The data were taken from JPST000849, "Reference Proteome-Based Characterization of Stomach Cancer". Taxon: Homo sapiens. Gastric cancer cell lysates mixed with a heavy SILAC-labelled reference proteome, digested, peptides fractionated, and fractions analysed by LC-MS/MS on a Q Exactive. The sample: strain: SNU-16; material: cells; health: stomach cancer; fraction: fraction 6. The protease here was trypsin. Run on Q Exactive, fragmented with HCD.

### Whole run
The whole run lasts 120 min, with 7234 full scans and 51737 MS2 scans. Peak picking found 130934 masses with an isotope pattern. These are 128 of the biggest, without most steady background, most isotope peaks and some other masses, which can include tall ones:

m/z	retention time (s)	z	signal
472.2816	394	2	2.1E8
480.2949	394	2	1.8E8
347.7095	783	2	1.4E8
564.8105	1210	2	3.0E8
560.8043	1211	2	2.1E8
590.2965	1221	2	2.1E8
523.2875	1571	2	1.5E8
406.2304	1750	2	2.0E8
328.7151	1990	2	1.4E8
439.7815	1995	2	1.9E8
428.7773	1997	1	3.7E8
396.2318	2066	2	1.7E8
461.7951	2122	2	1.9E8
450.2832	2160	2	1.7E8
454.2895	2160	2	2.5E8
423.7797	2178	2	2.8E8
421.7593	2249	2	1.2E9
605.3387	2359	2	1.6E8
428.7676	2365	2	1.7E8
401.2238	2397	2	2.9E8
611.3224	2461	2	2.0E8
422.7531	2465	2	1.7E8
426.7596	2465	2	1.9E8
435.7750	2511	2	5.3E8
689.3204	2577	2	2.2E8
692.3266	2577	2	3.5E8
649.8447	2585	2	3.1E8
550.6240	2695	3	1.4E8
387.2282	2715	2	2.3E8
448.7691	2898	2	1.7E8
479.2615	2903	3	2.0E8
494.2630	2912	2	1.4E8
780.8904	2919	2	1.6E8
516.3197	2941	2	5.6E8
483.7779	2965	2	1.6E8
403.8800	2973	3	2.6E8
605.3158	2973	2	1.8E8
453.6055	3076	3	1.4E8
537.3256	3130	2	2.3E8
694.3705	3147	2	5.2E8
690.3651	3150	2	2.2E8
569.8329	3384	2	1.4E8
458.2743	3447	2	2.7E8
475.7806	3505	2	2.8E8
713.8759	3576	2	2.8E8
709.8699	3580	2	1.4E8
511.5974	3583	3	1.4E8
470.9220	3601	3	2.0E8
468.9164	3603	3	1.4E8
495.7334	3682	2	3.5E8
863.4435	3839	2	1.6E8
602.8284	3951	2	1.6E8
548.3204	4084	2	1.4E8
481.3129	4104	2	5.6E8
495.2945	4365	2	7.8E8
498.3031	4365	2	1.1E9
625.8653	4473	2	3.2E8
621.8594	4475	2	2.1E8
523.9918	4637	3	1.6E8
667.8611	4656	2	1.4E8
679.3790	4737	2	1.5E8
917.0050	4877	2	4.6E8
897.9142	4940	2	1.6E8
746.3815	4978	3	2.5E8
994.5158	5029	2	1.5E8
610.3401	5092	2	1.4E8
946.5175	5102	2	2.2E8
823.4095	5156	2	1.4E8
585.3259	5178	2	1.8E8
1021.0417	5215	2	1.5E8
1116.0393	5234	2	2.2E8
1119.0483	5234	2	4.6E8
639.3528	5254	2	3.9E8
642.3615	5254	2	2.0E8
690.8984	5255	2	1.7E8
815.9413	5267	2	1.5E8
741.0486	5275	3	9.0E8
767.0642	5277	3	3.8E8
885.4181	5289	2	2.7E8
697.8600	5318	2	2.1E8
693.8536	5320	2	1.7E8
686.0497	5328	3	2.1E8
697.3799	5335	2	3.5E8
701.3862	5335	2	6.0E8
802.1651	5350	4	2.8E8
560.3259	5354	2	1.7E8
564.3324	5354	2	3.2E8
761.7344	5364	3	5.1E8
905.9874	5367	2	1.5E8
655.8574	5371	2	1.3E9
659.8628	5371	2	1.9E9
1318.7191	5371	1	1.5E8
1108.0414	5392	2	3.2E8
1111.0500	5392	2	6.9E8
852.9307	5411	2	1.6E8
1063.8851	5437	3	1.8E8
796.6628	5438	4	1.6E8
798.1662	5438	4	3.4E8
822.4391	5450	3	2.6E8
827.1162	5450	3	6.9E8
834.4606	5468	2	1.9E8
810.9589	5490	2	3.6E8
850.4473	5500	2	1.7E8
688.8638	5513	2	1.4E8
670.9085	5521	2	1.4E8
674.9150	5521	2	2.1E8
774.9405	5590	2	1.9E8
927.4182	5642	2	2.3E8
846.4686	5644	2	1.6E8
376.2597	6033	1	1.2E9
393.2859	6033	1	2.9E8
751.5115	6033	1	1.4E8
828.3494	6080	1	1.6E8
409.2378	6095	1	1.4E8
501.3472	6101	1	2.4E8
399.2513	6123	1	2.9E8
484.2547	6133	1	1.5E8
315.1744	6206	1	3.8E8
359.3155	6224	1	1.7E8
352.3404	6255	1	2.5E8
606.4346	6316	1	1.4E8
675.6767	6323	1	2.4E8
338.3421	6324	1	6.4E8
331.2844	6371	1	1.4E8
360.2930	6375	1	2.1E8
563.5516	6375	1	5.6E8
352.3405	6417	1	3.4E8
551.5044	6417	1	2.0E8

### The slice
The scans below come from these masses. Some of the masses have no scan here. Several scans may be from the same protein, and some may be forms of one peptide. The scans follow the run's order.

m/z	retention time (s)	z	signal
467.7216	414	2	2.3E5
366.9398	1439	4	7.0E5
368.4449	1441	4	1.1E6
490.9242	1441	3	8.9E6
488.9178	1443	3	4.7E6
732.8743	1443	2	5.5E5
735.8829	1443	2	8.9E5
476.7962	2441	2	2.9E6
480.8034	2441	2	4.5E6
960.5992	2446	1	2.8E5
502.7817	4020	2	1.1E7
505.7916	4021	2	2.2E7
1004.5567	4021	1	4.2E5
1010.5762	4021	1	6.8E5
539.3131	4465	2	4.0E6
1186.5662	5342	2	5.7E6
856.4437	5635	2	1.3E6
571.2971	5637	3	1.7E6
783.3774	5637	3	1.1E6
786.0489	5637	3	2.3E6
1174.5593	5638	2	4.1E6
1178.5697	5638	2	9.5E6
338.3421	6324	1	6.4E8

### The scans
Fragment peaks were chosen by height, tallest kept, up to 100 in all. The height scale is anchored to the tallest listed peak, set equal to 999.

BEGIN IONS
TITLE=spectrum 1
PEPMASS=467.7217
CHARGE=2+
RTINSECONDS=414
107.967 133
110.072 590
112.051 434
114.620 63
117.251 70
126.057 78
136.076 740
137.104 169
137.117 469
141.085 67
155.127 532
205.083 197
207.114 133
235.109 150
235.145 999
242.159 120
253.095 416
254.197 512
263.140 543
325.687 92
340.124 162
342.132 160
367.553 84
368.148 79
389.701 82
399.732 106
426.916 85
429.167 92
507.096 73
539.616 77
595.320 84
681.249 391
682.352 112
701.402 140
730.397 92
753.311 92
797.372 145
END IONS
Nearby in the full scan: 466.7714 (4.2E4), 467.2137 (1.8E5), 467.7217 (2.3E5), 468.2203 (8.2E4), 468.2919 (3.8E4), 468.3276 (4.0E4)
What each peak is:
- y1 +K(+8.01), 155.127
- y2 +V, 254.197
- y5 +PED, 595.320
- y6 +S, 682.352
- y7 +D, 797.372
- b2 +HD, 253.095
- b3 +S, 340.124
- b6 +PED, 681.249
- y1-H2O, 137.117
- internal PED, 342.132
- imm. H, 110.072
Interpretation: HDSPEDVK(+8.01) (prob. 0.99)
From: Stress-induced-phosphoprotein 1 (STIP1, P31948)

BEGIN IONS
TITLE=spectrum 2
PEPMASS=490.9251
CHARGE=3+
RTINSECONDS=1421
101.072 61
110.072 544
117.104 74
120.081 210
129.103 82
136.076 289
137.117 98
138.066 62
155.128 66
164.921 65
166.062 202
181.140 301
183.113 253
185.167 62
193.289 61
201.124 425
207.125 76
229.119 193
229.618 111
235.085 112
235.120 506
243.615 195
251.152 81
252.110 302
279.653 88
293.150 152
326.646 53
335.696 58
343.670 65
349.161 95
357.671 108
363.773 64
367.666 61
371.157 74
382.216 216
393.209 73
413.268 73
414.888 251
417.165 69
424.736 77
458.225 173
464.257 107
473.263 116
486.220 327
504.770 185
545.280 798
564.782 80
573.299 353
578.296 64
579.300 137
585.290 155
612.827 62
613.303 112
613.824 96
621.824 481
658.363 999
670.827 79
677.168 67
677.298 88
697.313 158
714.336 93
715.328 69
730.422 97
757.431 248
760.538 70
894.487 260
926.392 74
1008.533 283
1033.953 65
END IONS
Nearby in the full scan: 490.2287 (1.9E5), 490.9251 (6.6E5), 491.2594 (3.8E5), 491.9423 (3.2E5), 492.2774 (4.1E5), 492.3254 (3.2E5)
What each peak is:
- y1 +R(+6.02), 181.140
- y3 +SN, 382.216
- y4 +Y, 545.280
- y5 +L, 658.363
- y6 +V, 757.431
- y7 +H, 894.487
- y8 +N, 1008.533
- y8^2, 504.770
- y9^2 +H, 573.299
- y10^2 +P, 621.824
- y10^3, 414.888
- b2 +LD, 229.119
- b6, 714.336
- b6^2, 357.671
- y9-NH3^2, 564.782
- y10-H2O^2, 612.827
- y11-NH3^2, 670.827
- b6-NH3, 697.313
- b6-NH3^2, 349.161
- a2, 201.124
- internal PH-CO, 207.125
- internal PH, 235.120
- internal HN, 252.110
- internal PHNH, 486.220
- internal PHNHV, 585.290
- imm. H, 110.072
- imm. Y, 136.076
Interpretation: LDPHNHVLYSNR(+6.02) (prob. 0.99)
From: Stress-induced-phosphoprotein 1 (STIP1, P31948)

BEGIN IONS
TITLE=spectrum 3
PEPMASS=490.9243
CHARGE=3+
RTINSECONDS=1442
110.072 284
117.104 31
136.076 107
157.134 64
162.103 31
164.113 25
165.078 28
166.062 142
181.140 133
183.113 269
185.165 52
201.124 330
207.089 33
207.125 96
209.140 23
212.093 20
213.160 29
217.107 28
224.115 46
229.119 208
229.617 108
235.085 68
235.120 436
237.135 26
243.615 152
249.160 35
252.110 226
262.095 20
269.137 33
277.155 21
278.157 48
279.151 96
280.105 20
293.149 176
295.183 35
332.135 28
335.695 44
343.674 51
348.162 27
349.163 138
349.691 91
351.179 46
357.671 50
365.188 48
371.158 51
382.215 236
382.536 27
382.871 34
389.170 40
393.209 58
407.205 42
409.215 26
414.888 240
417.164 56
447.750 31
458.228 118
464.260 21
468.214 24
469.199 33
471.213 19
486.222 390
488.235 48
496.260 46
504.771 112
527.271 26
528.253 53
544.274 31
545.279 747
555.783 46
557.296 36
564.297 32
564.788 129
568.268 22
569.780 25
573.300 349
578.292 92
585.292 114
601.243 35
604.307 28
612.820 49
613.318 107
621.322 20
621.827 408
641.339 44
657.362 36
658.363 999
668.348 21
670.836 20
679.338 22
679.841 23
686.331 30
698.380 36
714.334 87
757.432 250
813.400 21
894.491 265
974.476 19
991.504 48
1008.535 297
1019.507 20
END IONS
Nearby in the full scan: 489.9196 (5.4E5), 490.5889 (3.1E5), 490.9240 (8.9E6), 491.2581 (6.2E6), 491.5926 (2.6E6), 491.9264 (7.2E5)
The same precursor as scan 2 and at about the same time. Shared peaks include that scan's y5, y6, y7, y8, y8^2, y9^2, y10^2 and y10^3.
What each peak is:
- y1 +R(+6.02), 181.140
- y2 +N, 295.183
- y3 +S, 382.215
- y4 +Y, 545.279
- y5 +L, 658.363
- y6 +V, 757.432
- y7 +H, 894.491
- y7^2, 447.750
- y8 +N, 1008.535
- y8^2, 504.771
- y9^2 +H, 573.300
- y9^3, 382.536
- y10^2 +P, 621.827
- y10^3, 414.888
- y11^2 +D, 679.338
- b2 +LD, 229.119
- b6, 714.334
- b6^2, 357.671
- b7 +V, 813.400
- b7^2, 407.205
- y1-NH3, 164.113
- y2-NH3, 278.157
- y3-NH3, 365.188
- y4-H2O, 527.271
- y4-NH3, 528.253
- y5-NH3, 641.339
- y8-NH3, 991.504
- y8-NH3^2, 496.260
- y9-H2O^2, 564.297
- y9-NH3^2, 564.788
- y10-H2O^2, 612.820
- y10-NH3^2, 613.318
- a2, 201.124
- internal VL-CO, 185.165
- internal PH-CO, 207.125
- internal HV-CO, 209.140
- internal VL, 213.160
- internal HN-CO, 224.115
- internal PH, 235.120
- internal HV, 237.135
- internal LY-CO, 249.160
- internal HN, 252.110
- internal LY, 277.155
- internal PHN, 349.163
- internal NHV, 351.179
- internal HNH, 389.170
- internal NHVL, 464.260
- internal PHNH, 486.222
- internal HNHV, 488.235
- internal PHNHV, 585.292
- internal PHNHVL, 698.380
- imm. H, 110.072
- imm. Y, 136.076
- y9^3 isotope, 382.871
- y11^2 isotope, 679.841
Interpretation: LDPHNHVLYSNR(+6.02) (prob. 0.99)
From: Stress-induced-phosphoprotein 1 (STIP1, P31948)

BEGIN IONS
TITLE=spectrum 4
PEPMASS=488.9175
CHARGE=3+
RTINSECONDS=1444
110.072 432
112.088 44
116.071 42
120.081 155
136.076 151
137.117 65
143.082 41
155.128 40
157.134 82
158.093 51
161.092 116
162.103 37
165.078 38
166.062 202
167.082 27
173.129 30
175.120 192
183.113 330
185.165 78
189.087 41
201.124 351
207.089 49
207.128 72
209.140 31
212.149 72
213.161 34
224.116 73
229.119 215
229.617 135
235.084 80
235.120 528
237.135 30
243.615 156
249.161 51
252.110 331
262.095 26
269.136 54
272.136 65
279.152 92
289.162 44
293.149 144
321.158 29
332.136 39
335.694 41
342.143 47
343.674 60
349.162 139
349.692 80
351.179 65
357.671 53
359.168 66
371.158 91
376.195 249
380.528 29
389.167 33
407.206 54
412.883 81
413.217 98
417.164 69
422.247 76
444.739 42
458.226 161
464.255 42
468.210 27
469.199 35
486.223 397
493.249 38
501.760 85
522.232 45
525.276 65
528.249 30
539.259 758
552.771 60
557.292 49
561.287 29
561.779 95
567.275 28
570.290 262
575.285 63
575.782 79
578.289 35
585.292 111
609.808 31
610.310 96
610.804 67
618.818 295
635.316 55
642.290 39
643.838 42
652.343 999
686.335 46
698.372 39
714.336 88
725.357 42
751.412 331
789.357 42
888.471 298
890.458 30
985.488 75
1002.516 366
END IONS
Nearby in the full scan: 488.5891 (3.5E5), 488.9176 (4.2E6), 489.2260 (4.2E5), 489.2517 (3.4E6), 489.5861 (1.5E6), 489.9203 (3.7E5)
Relative to scan 3, the neutral mass is about 6.02 Da lighter. Shared peaks include scan 3's b2, b6, b6^2 and b7^2. Shifted by that mass: that scan's y1 to 175.120, y2 to 289.162, y3 to 376.195, y4 to 539.259, y5 to 652.343.
What each peak is:
- y1 +R, 175.120
- y2 +N, 289.162
- y3 +S, 376.195
- y4 +Y, 539.259
- y5 +L, 652.343
- y6 +V, 751.412
- y7 +H, 888.471
- y7^2, 444.739
- y8 +N, 1002.516
- y8^2, 501.760
- y9^2 +H, 570.290
- y9^3, 380.528
- y10^2 +P, 618.818
- y10^3, 412.883
- b2 +LD, 229.119
- b6, 714.336
- b6^2, 357.671
- b7^2 +V, 407.206
- y1-NH3, 158.093
- y2-NH3, 272.136
- y3-NH3, 359.168
- y4-NH3, 522.232
- y5-NH3, 635.316
- y8-NH3, 985.488
- y8-NH3^2, 493.249
- y9-H2O^2, 561.287
- y9-NH3^2, 561.779
- y10-H2O^2, 609.808
- y10-NH3^2, 610.310
- a2, 201.124
- a6, 686.335
- internal VL-CO, 185.165
- internal HV-CO, 209.140
- internal VL, 213.161
- internal HN-CO, 224.116
- internal PH, 235.120
- internal HV, 237.135
- internal HN, 252.110
- internal PHN, 349.162
- internal NHV, 351.179
- internal HNH, 389.167
- internal PHNH, 486.223
- internal PHNHV, 585.292
- internal PHNHVL, 698.372
- imm. H, 110.072
- imm. R-NH3, 112.088
- imm. Y, 136.076
- y10^3 isotope, 413.217
Interpretation: LDPHNHVLYSNR (prob. 0.99)
From: Stress-induced-phosphoprotein 1 (STIP1, P31948)

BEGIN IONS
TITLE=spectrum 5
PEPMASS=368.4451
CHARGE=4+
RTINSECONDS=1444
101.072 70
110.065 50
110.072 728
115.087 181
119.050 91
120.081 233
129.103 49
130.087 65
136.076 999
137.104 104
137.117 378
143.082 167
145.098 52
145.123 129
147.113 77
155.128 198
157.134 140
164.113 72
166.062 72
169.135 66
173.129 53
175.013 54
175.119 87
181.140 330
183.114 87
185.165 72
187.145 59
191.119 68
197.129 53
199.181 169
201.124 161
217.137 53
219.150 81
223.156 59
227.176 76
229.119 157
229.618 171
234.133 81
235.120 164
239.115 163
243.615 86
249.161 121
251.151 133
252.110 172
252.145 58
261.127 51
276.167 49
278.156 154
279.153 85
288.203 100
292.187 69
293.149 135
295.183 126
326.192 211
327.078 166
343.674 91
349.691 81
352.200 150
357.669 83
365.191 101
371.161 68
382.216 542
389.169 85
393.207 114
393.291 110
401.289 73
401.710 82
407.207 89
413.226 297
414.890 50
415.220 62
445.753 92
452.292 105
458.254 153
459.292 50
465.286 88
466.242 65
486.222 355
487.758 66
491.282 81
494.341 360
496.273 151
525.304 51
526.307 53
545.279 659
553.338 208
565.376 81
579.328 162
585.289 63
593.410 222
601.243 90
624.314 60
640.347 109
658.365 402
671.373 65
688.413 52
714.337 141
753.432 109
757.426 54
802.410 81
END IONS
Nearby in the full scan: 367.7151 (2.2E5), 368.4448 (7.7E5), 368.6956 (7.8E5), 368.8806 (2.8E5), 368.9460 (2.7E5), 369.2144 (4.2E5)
Same neutral mass as scan 3, in a different charge state and at about the same time. Shared peaks include that scan's b7^2, y1, y2, y3, y4, y5, y6 and y10^3.
What each peak is:
- y1 +R(+6.02), 181.140
- y2 +N, 295.183
- y3 +S, 382.216
- y4 +Y, 545.279
- y5 +L, 658.365
- y6 +V, 757.426
- y10^3, 414.890
- b2 +LD, 229.119
- b6, 714.337
- b6^2, 357.669
- b7^2 +V, 407.207
- y1-NH3, 164.113
- y2-NH3, 278.156
- y3-NH3, 365.191
- y5-H2O, 640.347
- a2, 201.124
- internal HNH, 389.169
- internal PHNH, 486.222
- internal PHNHV, 585.289
- imm. H, 110.072
- imm. Y, 136.076
Interpretation: LDPHNHVLYSNR(+6.02) (prob. 0.99)
From: Stress-induced-phosphoprotein 1 (STIP1, P31948)

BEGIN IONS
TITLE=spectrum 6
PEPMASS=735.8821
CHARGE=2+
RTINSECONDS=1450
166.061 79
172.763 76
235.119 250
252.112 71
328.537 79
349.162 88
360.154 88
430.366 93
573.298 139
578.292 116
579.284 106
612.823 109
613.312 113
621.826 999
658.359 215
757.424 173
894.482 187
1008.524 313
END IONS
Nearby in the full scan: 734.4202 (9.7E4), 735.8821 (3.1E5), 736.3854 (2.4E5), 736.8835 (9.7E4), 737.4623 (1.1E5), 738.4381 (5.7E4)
The same neutral mass as scan 3, in a different charge state and at about the same time. The peaks in common include that scan's y5, y6, y7, y8, y9^2 and y10^2.
What each peak is:
- y5, 658.359
- y6 +V, 757.424
- y7 +H, 894.482
- y8 +N, 1008.524
- y9^2 +H, 573.298
- y10^2 +P, 621.826
- y10-H2O^2, 612.823
- y10-NH3^2, 613.312
- internal PH, 235.119
- internal PHN, 349.162
Interpretation: LDPHNHVLYSNR(+6.02) (prob. 0.99)
From: Stress-induced-phosphoprotein 1 (STIP1, P31948)

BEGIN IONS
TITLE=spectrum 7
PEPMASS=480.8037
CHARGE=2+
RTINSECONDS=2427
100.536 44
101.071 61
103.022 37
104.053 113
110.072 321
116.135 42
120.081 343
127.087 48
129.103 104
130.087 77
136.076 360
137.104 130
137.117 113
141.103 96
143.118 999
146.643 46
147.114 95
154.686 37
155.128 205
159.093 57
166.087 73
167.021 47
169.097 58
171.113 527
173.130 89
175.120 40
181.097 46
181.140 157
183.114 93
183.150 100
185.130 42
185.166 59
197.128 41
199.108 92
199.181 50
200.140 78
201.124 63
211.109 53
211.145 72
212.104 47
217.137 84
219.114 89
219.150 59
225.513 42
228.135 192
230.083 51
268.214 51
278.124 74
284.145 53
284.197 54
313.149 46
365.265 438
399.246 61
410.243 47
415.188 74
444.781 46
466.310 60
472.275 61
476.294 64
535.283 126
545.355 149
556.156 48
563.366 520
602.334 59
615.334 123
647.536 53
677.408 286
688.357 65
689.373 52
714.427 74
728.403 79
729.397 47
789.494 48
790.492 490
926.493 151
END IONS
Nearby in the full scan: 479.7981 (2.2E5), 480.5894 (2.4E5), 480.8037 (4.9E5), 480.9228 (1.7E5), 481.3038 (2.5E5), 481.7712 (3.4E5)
What each peak is:
- y1 +K(+8.01), 155.128
- y2 +I, 268.214
- y3 +P, 365.265
- y4 +T, 466.310
- y5 +P, 563.366
- y6 +N, 677.408
- y7 +L, 790.492
- b2 +AV, 171.113
- b3 +L, 284.197
- y1-H2O, 137.117
- y5-H2O, 545.355
- a2, 143.118
- internal PT-H2O, 181.097
- internal PI-CO, 183.150
- internal PT, 199.108
- internal LN-CO, 200.140
- internal PI, 211.145
- internal NP, 212.104
- internal LN, 228.135
- internal NPT, 313.149
Interpretation: AVLNPTPIK(+8.01) (prob. 0.99)
From: Rho-related GTP-binding protein RhoG (RHOG, P84095)

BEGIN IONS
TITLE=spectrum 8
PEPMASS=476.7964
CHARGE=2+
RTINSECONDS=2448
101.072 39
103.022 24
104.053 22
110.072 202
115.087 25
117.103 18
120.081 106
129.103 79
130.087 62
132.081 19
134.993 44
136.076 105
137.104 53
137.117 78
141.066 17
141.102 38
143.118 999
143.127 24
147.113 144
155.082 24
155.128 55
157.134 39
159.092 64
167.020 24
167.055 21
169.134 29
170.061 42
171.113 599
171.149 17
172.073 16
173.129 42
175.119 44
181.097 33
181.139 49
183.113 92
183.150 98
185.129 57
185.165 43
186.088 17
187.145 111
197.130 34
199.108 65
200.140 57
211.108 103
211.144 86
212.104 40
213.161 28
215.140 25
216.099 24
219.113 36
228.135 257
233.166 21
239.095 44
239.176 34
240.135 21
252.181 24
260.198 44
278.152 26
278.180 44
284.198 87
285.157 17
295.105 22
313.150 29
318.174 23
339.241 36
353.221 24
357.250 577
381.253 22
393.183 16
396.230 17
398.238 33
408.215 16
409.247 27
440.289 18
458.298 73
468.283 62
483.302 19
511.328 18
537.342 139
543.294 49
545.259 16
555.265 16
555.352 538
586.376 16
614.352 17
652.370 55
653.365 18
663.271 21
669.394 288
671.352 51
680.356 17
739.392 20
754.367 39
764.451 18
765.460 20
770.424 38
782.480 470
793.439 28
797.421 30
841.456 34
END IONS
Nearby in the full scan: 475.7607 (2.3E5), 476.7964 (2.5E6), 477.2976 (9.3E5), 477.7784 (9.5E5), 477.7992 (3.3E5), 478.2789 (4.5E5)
Against scan 7, the neutral mass is about 8.01 Da lighter. Shared peaks include that scan's b2 and b3. Moved by the same mass: scan 7's y1 to 147.113, y2 to 260.198, y3 to 357.250, y4 to 458.298, y5 to 555.352.
What each peak is:
- y1 +K, 147.113
- y2 +I, 260.198
- y3 +P, 357.250
- y4 +T, 458.298
- y5 +P, 555.352
- y5^2, 278.180
- y6 +N, 669.394
- y7 +L, 782.480
- b2 +AV, 171.113
- b3 +L, 284.198
- b4 +N, 398.238
- y1-H2O, 129.103
- y1-NH3, 130.087
- y3-H2O, 339.241
- y4-H2O, 440.289
- y5-H2O, 537.342
- y6-NH3, 652.370
- y7-NH3, 765.460
- a2, 143.118
- precursor-NH3^2, 468.283
- internal PT-H2O, 181.097
- internal PI-CO, 183.150
- internal VL-CO, 185.165
- internal PT, 199.108
- internal LN-CO, 200.140
- internal PI, 211.144
- internal NP, 212.104
- internal VL, 213.161
- internal LN, 228.135
- internal NPT, 313.150
- internal PTPI, 409.247
Interpretation: AVLNPTPIK (prob. 0.99)
From: Rho-related GTP-binding protein RhoG (RHOG, P84095)

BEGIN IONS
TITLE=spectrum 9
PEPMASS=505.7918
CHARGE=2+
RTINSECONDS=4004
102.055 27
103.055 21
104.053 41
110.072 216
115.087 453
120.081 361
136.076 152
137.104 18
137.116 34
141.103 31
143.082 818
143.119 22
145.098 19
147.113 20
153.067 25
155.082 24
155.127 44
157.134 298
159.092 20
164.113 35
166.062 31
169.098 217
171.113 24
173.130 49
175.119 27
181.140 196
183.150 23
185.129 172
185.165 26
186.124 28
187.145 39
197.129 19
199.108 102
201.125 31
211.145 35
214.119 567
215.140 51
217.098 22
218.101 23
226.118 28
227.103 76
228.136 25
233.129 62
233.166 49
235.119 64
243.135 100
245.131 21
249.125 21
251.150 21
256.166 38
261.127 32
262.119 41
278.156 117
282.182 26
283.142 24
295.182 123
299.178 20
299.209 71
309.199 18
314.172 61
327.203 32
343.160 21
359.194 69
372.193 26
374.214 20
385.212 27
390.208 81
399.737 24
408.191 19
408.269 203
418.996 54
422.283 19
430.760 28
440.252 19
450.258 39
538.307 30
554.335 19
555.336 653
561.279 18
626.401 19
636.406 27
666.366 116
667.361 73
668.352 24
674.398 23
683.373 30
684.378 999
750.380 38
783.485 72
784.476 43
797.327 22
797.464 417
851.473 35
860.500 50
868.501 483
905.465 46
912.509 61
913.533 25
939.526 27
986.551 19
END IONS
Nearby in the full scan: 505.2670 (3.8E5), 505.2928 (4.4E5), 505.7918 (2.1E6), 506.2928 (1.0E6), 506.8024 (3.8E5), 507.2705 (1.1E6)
What each peak is:
- y1 +R(+6.02), 181.140
- y2 +N, 295.182
- y3 +L, 408.269
- y4 +F, 555.336
- y5 +E, 684.378
- y6 +L, 797.464
- y7 +A, 868.501
- b2 +AA, 143.082
- b3 +A, 214.119
- b4 +L, 327.203
- y1-NH3, 164.113
- y2-NH3, 278.156
- y4-NH3, 538.307
- y5-H2O, 666.366
- y7-NH3, 851.473
- a2, 115.087
- a3, 186.124
- a4, 299.209
- internal AL-CO, 157.134
- internal AL, 185.129
- internal LE-CO, 215.140
- internal LN, 228.136
- internal LE, 243.135
- internal AAL, 256.166
- internal ALE, 314.172
- internal AALE, 385.212
- imm. E, 102.055
- imm. F, 120.081
Interpretation: AAALEFLNR(+6.02) (prob. 0.99)
From: Stress-induced-phosphoprotein 1 (STIP1, P31948)

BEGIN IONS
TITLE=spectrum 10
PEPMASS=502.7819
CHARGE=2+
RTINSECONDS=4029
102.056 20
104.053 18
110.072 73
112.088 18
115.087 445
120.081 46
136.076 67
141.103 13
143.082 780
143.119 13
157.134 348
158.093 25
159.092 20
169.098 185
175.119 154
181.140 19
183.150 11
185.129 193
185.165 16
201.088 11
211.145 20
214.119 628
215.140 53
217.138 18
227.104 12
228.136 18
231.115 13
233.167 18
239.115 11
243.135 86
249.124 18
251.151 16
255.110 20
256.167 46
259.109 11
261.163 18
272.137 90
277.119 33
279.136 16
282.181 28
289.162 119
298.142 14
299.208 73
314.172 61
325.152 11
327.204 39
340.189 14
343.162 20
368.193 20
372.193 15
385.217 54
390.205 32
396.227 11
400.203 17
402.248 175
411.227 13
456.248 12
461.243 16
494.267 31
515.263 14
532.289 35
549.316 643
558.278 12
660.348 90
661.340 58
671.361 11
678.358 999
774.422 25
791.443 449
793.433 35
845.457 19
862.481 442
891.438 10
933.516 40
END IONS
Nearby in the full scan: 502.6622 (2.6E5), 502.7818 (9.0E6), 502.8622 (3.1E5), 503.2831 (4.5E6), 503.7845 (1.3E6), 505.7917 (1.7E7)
Relative to scan 9, this peptide measures about 6.02 Da lighter. Shared peaks include that scan's b2, b3 and b4. Moved by the same mass: scan 9's y1 to 175.119, y2 to 289.162, y3 to 402.248, y4 to 549.316, y5 to 678.358.
What each peak is:
- y1 +R, 175.119
- y2 +N, 289.162
- y3 +L, 402.248
- y4 +F, 549.316
- y5 +E, 678.358
- y6 +L, 791.443
- y6^2, 396.227
- y7 +A, 862.481
- y8 +A, 933.516
- b2 +AA, 143.082
- b3 +A, 214.119
- b4 +L, 327.204
- b5 +E, 456.248
- y1-NH3, 158.093
- y2-NH3, 272.137
- y3-NH3, 385.217
- y4-NH3, 532.289
- y5-H2O, 660.348
- y6-NH3, 774.422
- y7-NH3, 845.457
- a2, 115.087
- a4, 299.208
- precursor-NH3^2, 494.267
- internal AL-CO, 157.134
- internal AL, 185.129
- internal LE-CO, 215.140
- internal LN, 228.136
- internal FL-CO, 233.167
- internal LE, 243.135
- internal EF-CO, 249.124
- internal AAL, 256.167
- internal EF-H2O, 259.109
- internal FL, 261.163
- internal EF, 277.119
- internal ALE, 314.172
- internal LEF-H2O, 372.193
- internal LEF, 390.205
- internal ALEF, 461.243
- imm. E, 102.056
- imm. R-NH3, 112.088
- imm. F, 120.081
Interpretation: AAALEFLNR (prob. 0.99)
From: Stress-induced-phosphoprotein 1 (STIP1, P31948)

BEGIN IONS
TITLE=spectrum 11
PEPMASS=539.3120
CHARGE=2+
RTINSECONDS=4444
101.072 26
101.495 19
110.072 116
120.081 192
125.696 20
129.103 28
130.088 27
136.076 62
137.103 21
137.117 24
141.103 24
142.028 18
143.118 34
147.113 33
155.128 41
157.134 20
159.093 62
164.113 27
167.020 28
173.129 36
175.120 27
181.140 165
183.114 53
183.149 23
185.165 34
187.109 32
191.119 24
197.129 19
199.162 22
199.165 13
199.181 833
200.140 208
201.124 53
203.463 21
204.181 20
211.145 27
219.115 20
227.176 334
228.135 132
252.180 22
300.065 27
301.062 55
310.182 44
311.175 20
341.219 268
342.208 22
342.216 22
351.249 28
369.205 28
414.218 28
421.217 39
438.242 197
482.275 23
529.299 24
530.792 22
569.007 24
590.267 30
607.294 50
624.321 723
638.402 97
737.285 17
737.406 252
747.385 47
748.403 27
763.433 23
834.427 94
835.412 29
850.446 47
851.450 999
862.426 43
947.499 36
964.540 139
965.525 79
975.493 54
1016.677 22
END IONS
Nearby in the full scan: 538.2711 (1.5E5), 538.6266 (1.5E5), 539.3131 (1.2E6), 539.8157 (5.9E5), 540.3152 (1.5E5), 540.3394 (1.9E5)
What each peak is:
- y1 +R(+6.02), 181.140
- y2 +E, 310.182
- y3 +Q, 438.242
- y4 +W, 624.321
- y5 +I, 737.406
- y5^2, 369.205
- y6 +N, 851.450
- y7 +L, 964.540
- b2 +LL, 227.176
- b3 +N, 341.219
- y1-NH3, 164.113
- y3-NH3, 421.217
- y4-NH3, 607.294
- y6-NH3, 834.427
- y7-NH3, 947.499
- a2, 199.181
- internal LN-CO, 200.140
- internal LN, 228.135
- internal NIW, 414.218
- imm. Q, 101.072
- imm. W, 159.093
Interpretation: LLNIWQER(+6.02) (prob. 0.99)
From: Regulation of nuclear pre-mRNA domain-containing protein 1B (RPRD1B, Q9NQG5)

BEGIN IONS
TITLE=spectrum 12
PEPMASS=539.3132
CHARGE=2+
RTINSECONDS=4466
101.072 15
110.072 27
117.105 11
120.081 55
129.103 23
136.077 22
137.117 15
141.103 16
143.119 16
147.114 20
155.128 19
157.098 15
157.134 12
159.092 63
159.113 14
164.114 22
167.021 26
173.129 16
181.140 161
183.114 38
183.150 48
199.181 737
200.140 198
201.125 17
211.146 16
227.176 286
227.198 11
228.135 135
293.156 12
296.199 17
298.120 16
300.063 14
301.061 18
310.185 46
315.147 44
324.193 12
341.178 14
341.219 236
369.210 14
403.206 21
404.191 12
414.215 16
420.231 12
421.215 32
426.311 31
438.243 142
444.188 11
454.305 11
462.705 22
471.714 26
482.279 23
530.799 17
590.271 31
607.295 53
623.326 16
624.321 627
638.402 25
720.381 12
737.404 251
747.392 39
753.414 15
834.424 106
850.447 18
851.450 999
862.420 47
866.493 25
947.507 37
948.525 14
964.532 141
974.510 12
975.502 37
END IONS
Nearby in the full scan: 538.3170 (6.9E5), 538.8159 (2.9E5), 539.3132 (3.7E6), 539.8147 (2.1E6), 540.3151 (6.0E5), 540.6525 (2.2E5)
The same precursor as scan 11 and at about the same time. Recurring here: that scan's y1, y2, y3, y4, y5, y5^2, y6 and y7.
What each peak is:
- y1 +R(+6.02), 181.140
- y2 +E, 310.185
- y3 +Q, 438.243
- y4 +W, 624.321
- y5 +I, 737.404
- y5^2, 369.210
- y6 +N, 851.450
- y7 +L, 964.532
- b2 +LL, 227.176
- b3 +N, 341.219
- b4 +I, 454.305
- y1-NH3, 164.114
- y2-NH3, 293.156
- y3-H2O, 420.231
- y3-NH3, 421.215
- y4-NH3, 607.295
- y5-NH3, 720.381
- y6-NH3, 834.424
- y7-NH3, 947.507
- b3-NH3, 324.193
- a2, 199.181
- a4, 426.311
- precursor-NH3^2, 530.799
- internal LN-CO, 200.140
- internal LN, 228.135
- internal WQ, 315.147
- internal NIW, 414.215
- internal WQE, 444.188
- imm. Q, 101.072
- imm. W, 159.092
Interpretation: LLNIWQER(+6.02) (prob. 0.99)
From: Regulation of nuclear pre-mRNA domain-containing protein 1B (RPRD1B, Q9NQG5)

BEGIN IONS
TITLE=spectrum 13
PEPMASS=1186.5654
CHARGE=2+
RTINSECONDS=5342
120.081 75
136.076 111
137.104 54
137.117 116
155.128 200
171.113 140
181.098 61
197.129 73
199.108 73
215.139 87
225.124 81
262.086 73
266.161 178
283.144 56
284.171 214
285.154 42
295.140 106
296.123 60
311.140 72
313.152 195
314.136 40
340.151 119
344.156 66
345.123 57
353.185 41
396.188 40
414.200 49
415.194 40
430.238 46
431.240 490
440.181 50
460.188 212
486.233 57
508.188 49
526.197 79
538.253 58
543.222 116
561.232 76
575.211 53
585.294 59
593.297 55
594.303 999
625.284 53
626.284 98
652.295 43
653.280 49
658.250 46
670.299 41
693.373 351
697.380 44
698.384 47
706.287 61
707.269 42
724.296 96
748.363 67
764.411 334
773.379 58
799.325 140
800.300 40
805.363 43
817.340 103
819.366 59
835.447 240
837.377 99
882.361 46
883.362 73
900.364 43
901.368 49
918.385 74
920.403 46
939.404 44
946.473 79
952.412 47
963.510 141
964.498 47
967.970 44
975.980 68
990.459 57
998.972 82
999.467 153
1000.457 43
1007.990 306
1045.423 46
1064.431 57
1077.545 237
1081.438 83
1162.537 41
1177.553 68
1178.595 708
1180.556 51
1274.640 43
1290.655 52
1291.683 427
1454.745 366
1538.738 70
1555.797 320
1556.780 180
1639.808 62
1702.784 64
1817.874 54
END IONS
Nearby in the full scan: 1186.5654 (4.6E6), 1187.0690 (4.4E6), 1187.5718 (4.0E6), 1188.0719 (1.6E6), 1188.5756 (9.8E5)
What each peak is:
- y1 +K(+8.01), 155.128
- y2 +E, 284.171
- y3 +F, 431.240
- y4 +Y, 594.303
- y5 +V, 693.373
- y6 +A, 764.411
- y7 +A, 835.447
- y8 +Q, 963.510
- y9 +N, 1077.545
- y10 +T, 1178.595
- y11 +I, 1291.683
- y12 +Y, 1454.745
- y13 +T, 1555.797
- y17^2, 1007.990
- b6, 670.299
- b7 +M(+15.99), 817.340
- b8 +T, 918.385
- y1-H2O, 137.117
- y2-H2O, 266.161
- y8-NH3, 946.473
- y17-NH3^2, 999.467
- b2-H2O, 225.124
- b3-H2O, 340.151
- b5-H2O, 538.253
- b6-H2O, 652.295
- b6-NH3, 653.280
- b7-H2O, 799.325
- b8-NH3, 901.368
- b9-NH3, 1064.431
- a2, 215.139
- precursor-H2O^2, 1177.553
- internal AV, 171.113
- internal PT-H2O, 181.098
- internal PT, 199.108
- internal NM(+15.99), 262.086
- internal YF-CO, 283.144
- internal PTN-H2O, 295.140
- internal DPT-H2O, 296.123
- internal YF, 311.140
- internal PTN, 313.152
- internal DPT, 314.136
- internal TNQ, 344.156
- internal TNQA, 415.194
- internal YFE, 440.181
- internal PTNM(+15.99), 460.188
- internal NM(+15.99)TY, 526.197
- internal PTNM(+15.99)T, 561.232
- internal PTNM(+15.99)TY, 724.296
- imm. F, 120.081
- imm. Y, 136.076
Interpretation: ELDPTNM(+15.99)TYITNQAAVYFEK(+8.01) (prob. 0.99)
From: Stress-induced-phosphoprotein 1 (STIP1, P31948)

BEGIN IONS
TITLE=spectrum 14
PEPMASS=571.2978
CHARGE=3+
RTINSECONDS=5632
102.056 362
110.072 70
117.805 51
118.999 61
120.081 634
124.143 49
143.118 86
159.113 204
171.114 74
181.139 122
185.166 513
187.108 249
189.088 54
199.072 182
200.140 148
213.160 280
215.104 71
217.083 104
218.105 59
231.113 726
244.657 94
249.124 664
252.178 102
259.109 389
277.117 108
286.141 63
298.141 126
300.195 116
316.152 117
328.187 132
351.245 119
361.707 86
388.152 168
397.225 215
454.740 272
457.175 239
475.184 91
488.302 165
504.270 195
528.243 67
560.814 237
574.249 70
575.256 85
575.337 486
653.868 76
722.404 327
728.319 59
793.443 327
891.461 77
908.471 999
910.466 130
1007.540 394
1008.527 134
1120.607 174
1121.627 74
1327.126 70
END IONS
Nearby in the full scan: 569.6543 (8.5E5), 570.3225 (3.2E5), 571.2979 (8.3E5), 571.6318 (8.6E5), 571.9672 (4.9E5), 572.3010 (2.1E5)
What each peak is:
- y1 +R(+6.02), 181.139
- y2 +A, 252.178
- y3 +V, 351.245
- y4 +H, 488.302
- y4^2, 244.657
- y5 +S, 575.337
- y6 +F, 722.404
- y6^2, 361.707
- y7 +A, 793.443
- y7^2, 397.225
- y8 +D, 908.471
- y8^2, 454.740
- y9 +V, 1007.540
- y9^2, 504.270
- y10 +L, 1120.607
- y10^2, 560.814
- y12^2 +SV, 653.868
- b2 +EF, 277.117
- b2-H2O, 259.109
- b3-H2O, 388.152
- b4-H2O, 475.184
- b5-H2O, 574.249
- a1, 102.056
- a2, 249.124
- internal VA-CO, 143.118
- internal SV-CO, 159.113
- internal VA, 171.114
- internal VL-CO, 185.166
- internal SV, 187.108
- internal ES-CO, 189.088
- internal ES-H2O, 199.072
- internal VL, 213.160
- internal VD, 215.104
- internal ES, 217.083
- internal VDA, 286.141
- internal ESV-H2O, 298.141
- internal SVL, 300.195
- internal ESV, 316.152
- internal LVD, 328.187
- imm. H, 110.072
- imm. F, 120.081
Interpretation: EFESVLVDAFSHVAR(+6.02) (prob. 0.99)
From: Regulation of nuclear pre-mRNA domain-containing protein 1B (RPRD1B, Q9NQG5)

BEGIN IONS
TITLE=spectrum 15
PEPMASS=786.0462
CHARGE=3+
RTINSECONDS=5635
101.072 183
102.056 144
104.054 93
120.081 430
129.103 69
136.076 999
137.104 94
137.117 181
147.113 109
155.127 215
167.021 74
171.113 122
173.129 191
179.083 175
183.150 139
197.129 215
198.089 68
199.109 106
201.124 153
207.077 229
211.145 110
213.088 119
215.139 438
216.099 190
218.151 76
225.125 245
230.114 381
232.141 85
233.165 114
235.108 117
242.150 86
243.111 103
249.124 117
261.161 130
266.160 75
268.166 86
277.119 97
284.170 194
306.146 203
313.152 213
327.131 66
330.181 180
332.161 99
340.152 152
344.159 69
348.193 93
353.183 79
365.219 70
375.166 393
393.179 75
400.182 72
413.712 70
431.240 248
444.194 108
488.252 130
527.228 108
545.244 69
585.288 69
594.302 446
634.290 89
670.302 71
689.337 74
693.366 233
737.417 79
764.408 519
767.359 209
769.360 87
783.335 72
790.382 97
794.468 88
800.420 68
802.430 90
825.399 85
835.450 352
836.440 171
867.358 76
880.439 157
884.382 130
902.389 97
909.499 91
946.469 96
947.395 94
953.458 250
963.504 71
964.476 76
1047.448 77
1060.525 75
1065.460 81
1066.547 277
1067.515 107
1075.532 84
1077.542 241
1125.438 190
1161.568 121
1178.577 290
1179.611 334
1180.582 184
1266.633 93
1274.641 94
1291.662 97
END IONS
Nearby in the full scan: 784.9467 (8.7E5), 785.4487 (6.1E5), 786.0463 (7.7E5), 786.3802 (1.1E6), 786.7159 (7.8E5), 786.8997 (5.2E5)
Compared with scan 13, this peptide measures about 16.00 Da lighter. Shared peaks include that scan's y4, y5, y6, y7, y8, y9, y10 and y11. Shifted by that mass: scan 13's b8 to 902.389.
What each peak is:
- y1 +K(+8.01), 155.127
- y2 +E, 284.170
- y3 +F, 431.240
- y4 +Y, 594.302
- y5 +V, 693.366
- y6 +A, 764.408
- y7 +A, 835.450
- y8 +Q, 963.504
- y9 +N, 1077.542
- y10 +T, 1178.577
- y11 +I, 1291.662
- b6, 670.302
- b8 +MT, 902.389
- b9 +Y, 1065.460
- y1-H2O, 137.117
- y2-H2O, 266.160
- y8-NH3, 946.469
- y9-NH3, 1060.525
- y10-NH3, 1161.568
- y11-NH3, 1274.641
- b2-H2O, 225.125
- b3-H2O, 340.152
- b7-H2O, 783.335
- b8-H2O, 884.382
- b9-H2O, 1047.448
- a1, 102.056
- a2, 215.139
- internal AV, 171.113
- internal TN-H2O, 198.089
- internal PT, 199.109
- internal DP, 213.088
- internal TN, 216.099
- internal AAV, 242.150
- internal NQ, 243.111
- internal FE-CO, 249.124
- internal FE, 277.119
- internal PTN, 313.152
- internal TNQ, 344.159
- internal PTNM, 444.194
- imm. Q, 101.072
- imm. M, 104.054
- imm. F, 120.081
- imm. Y, 136.076
Interpretation: ELDPTNMTYITNQAAVYFEK(+8.01) (prob. 0.99)
From: Stress-induced-phosphoprotein 1 (STIP1, P31948)

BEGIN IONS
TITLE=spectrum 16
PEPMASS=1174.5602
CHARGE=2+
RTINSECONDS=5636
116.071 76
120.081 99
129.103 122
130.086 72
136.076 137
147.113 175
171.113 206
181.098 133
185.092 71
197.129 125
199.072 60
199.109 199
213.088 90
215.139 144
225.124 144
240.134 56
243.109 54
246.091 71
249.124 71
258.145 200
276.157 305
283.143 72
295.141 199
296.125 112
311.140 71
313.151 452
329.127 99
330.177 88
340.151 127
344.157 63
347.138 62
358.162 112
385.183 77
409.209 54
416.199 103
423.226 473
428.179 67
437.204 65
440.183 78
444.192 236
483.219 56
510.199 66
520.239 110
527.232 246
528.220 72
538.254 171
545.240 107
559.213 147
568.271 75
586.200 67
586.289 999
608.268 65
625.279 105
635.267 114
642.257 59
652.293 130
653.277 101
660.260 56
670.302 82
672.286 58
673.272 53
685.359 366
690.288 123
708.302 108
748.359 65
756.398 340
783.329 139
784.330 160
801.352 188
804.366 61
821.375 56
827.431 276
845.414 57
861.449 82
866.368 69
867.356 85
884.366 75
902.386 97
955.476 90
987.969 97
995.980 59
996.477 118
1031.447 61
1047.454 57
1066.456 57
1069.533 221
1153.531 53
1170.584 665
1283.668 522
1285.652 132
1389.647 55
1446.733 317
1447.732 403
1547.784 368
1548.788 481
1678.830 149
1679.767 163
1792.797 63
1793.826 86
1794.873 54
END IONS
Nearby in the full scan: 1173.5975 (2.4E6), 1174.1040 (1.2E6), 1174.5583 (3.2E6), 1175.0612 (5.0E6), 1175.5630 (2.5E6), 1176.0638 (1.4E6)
Against scan 15, the neutral mass is about 8.01 Da lighter. Recurring here: scan 15's b6 and b8. Shifted by that mass: that scan's y1 to 147.113, y2 to 276.157, y3 to 423.226, y4 to 586.289, y5 to 685.359.
What each peak is:
- y1 +K, 147.113
- y2 +E, 276.157
- y3 +F, 423.226
- y4 +Y, 586.289
- y5 +V, 685.359
- y6 +A, 756.398
- y7 +A, 827.431
- y9 +NQ, 1069.533
- y10 +T, 1170.584
- y11 +I, 1283.668
- y12 +Y, 1446.733
- y13 +T, 1547.784
- y14 +M, 1678.830
- y17^2 +PTN, 995.980
- b3 +ELD, 358.162
- b6 +PTN, 670.302
- b7 +M, 801.352
- b8 +T, 902.386
- y1-H2O, 129.103
- y1-NH3, 130.086
- y2-H2O, 258.145
- y4-H2O, 568.271
- b2-H2O, 225.124
- b3-H2O, 340.151
- b4-H2O, 437.204
- b5-H2O, 538.254
- b6-H2O, 652.293
- b6-NH3, 653.277
- b7-H2O, 783.329
- b7-NH3, 784.330
- b9-H2O, 1047.454
- a2, 215.139
- internal AV, 171.113
- internal PT-H2O, 181.098
- internal DP-CO, 185.092
- internal PT, 199.109
- internal DP, 213.088
- internal NQ, 243.109
- internal NM, 246.091
- internal YF-CO, 283.143
- internal PTN-H2O, 295.141
- internal YF, 311.140
- internal PTN, 313.151
- internal TNM-H2O, 329.127
- internal TNQ, 344.157
- internal TNM, 347.138
- internal NQAA, 385.183
- internal DPTN, 428.179
- internal YFE, 440.183
- internal PTNM, 444.192
- internal PTNMT, 545.240
- internal PTNMTY, 708.302
- imm. F, 120.081
- imm. Y, 136.076
- y17^2 isotope, 996.477
- y12 isotope, 1447.732
- y13 isotope, 1548.788
Interpretation: ELDPTNMTYITNQAAVYFEK (prob. 0.99)
From: Stress-induced-phosphoprotein 1 (STIP1, P31948)

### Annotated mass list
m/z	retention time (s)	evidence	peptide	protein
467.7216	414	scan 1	HDSPEDVK(+8.01)	STIP1
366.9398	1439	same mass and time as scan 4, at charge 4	LDPHNHVLYSNR	STIP1
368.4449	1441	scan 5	LDPHNHVLYSNR(+6.02)	STIP1
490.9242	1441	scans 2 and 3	LDPHNHVLYSNR(+6.02)	STIP1
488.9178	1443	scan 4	LDPHNHVLYSNR	STIP1
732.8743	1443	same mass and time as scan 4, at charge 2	LDPHNHVLYSNR	STIP1
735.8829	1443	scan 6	LDPHNHVLYSNR(+6.02)	STIP1
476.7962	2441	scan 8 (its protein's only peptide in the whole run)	AVLNPTPIK	RHOG (rests on one peptide)
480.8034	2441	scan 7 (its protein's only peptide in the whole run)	AVLNPTPIK(+8.01)	RHOG (rests on one peptide)
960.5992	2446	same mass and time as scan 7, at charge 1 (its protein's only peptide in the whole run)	AVLNPTPIK(+8.01)	RHOG (rests on one peptide)
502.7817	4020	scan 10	AAALEFLNR	STIP1
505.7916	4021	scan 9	AAALEFLNR(+6.02)	STIP1
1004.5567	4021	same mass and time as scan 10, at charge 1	AAALEFLNR	STIP1
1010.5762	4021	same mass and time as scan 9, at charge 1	AAALEFLNR(+6.02)	STIP1
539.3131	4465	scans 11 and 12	LLNIWQER(+6.02)	RPRD1B
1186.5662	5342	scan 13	ELDPTNM(+15.99)TYITNQAAVYFEK(+8.01)	STIP1
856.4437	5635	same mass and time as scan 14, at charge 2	EFESVLVDAFSHVAR(+6.02)	RPRD1B
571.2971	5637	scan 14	EFESVLVDAFSHVAR(+6.02)	RPRD1B
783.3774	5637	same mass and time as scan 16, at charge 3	ELDPTNMTYITNQAAVYFEK	STIP1
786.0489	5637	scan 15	ELDPTNMTYITNQAAVYFEK(+8.01)	STIP1
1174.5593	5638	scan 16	ELDPTNMTYITNQAAVYFEK	STIP1
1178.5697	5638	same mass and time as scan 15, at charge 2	ELDPTNMTYITNQAAVYFEK(+8.01)	STIP1
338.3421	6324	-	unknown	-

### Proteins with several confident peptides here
- Scans 1, 2, 3, 4, 5, 6, 9, 10, 13, 15 and 16: 4 peptides of Stress-induced-phosphoprotein 1 (STIP1, P31948). These scans cover residues 33-44, 79-87, 253-272 and 479-486 of its 543 residues.
- Scans 11, 12 and 14: 2 peptides of Regulation of nuclear pre-mRNA domain-containing protein 1B (RPRD1B, Q9NQG5). These scans cover residues 80-94 and 107-114 of its 326 residues.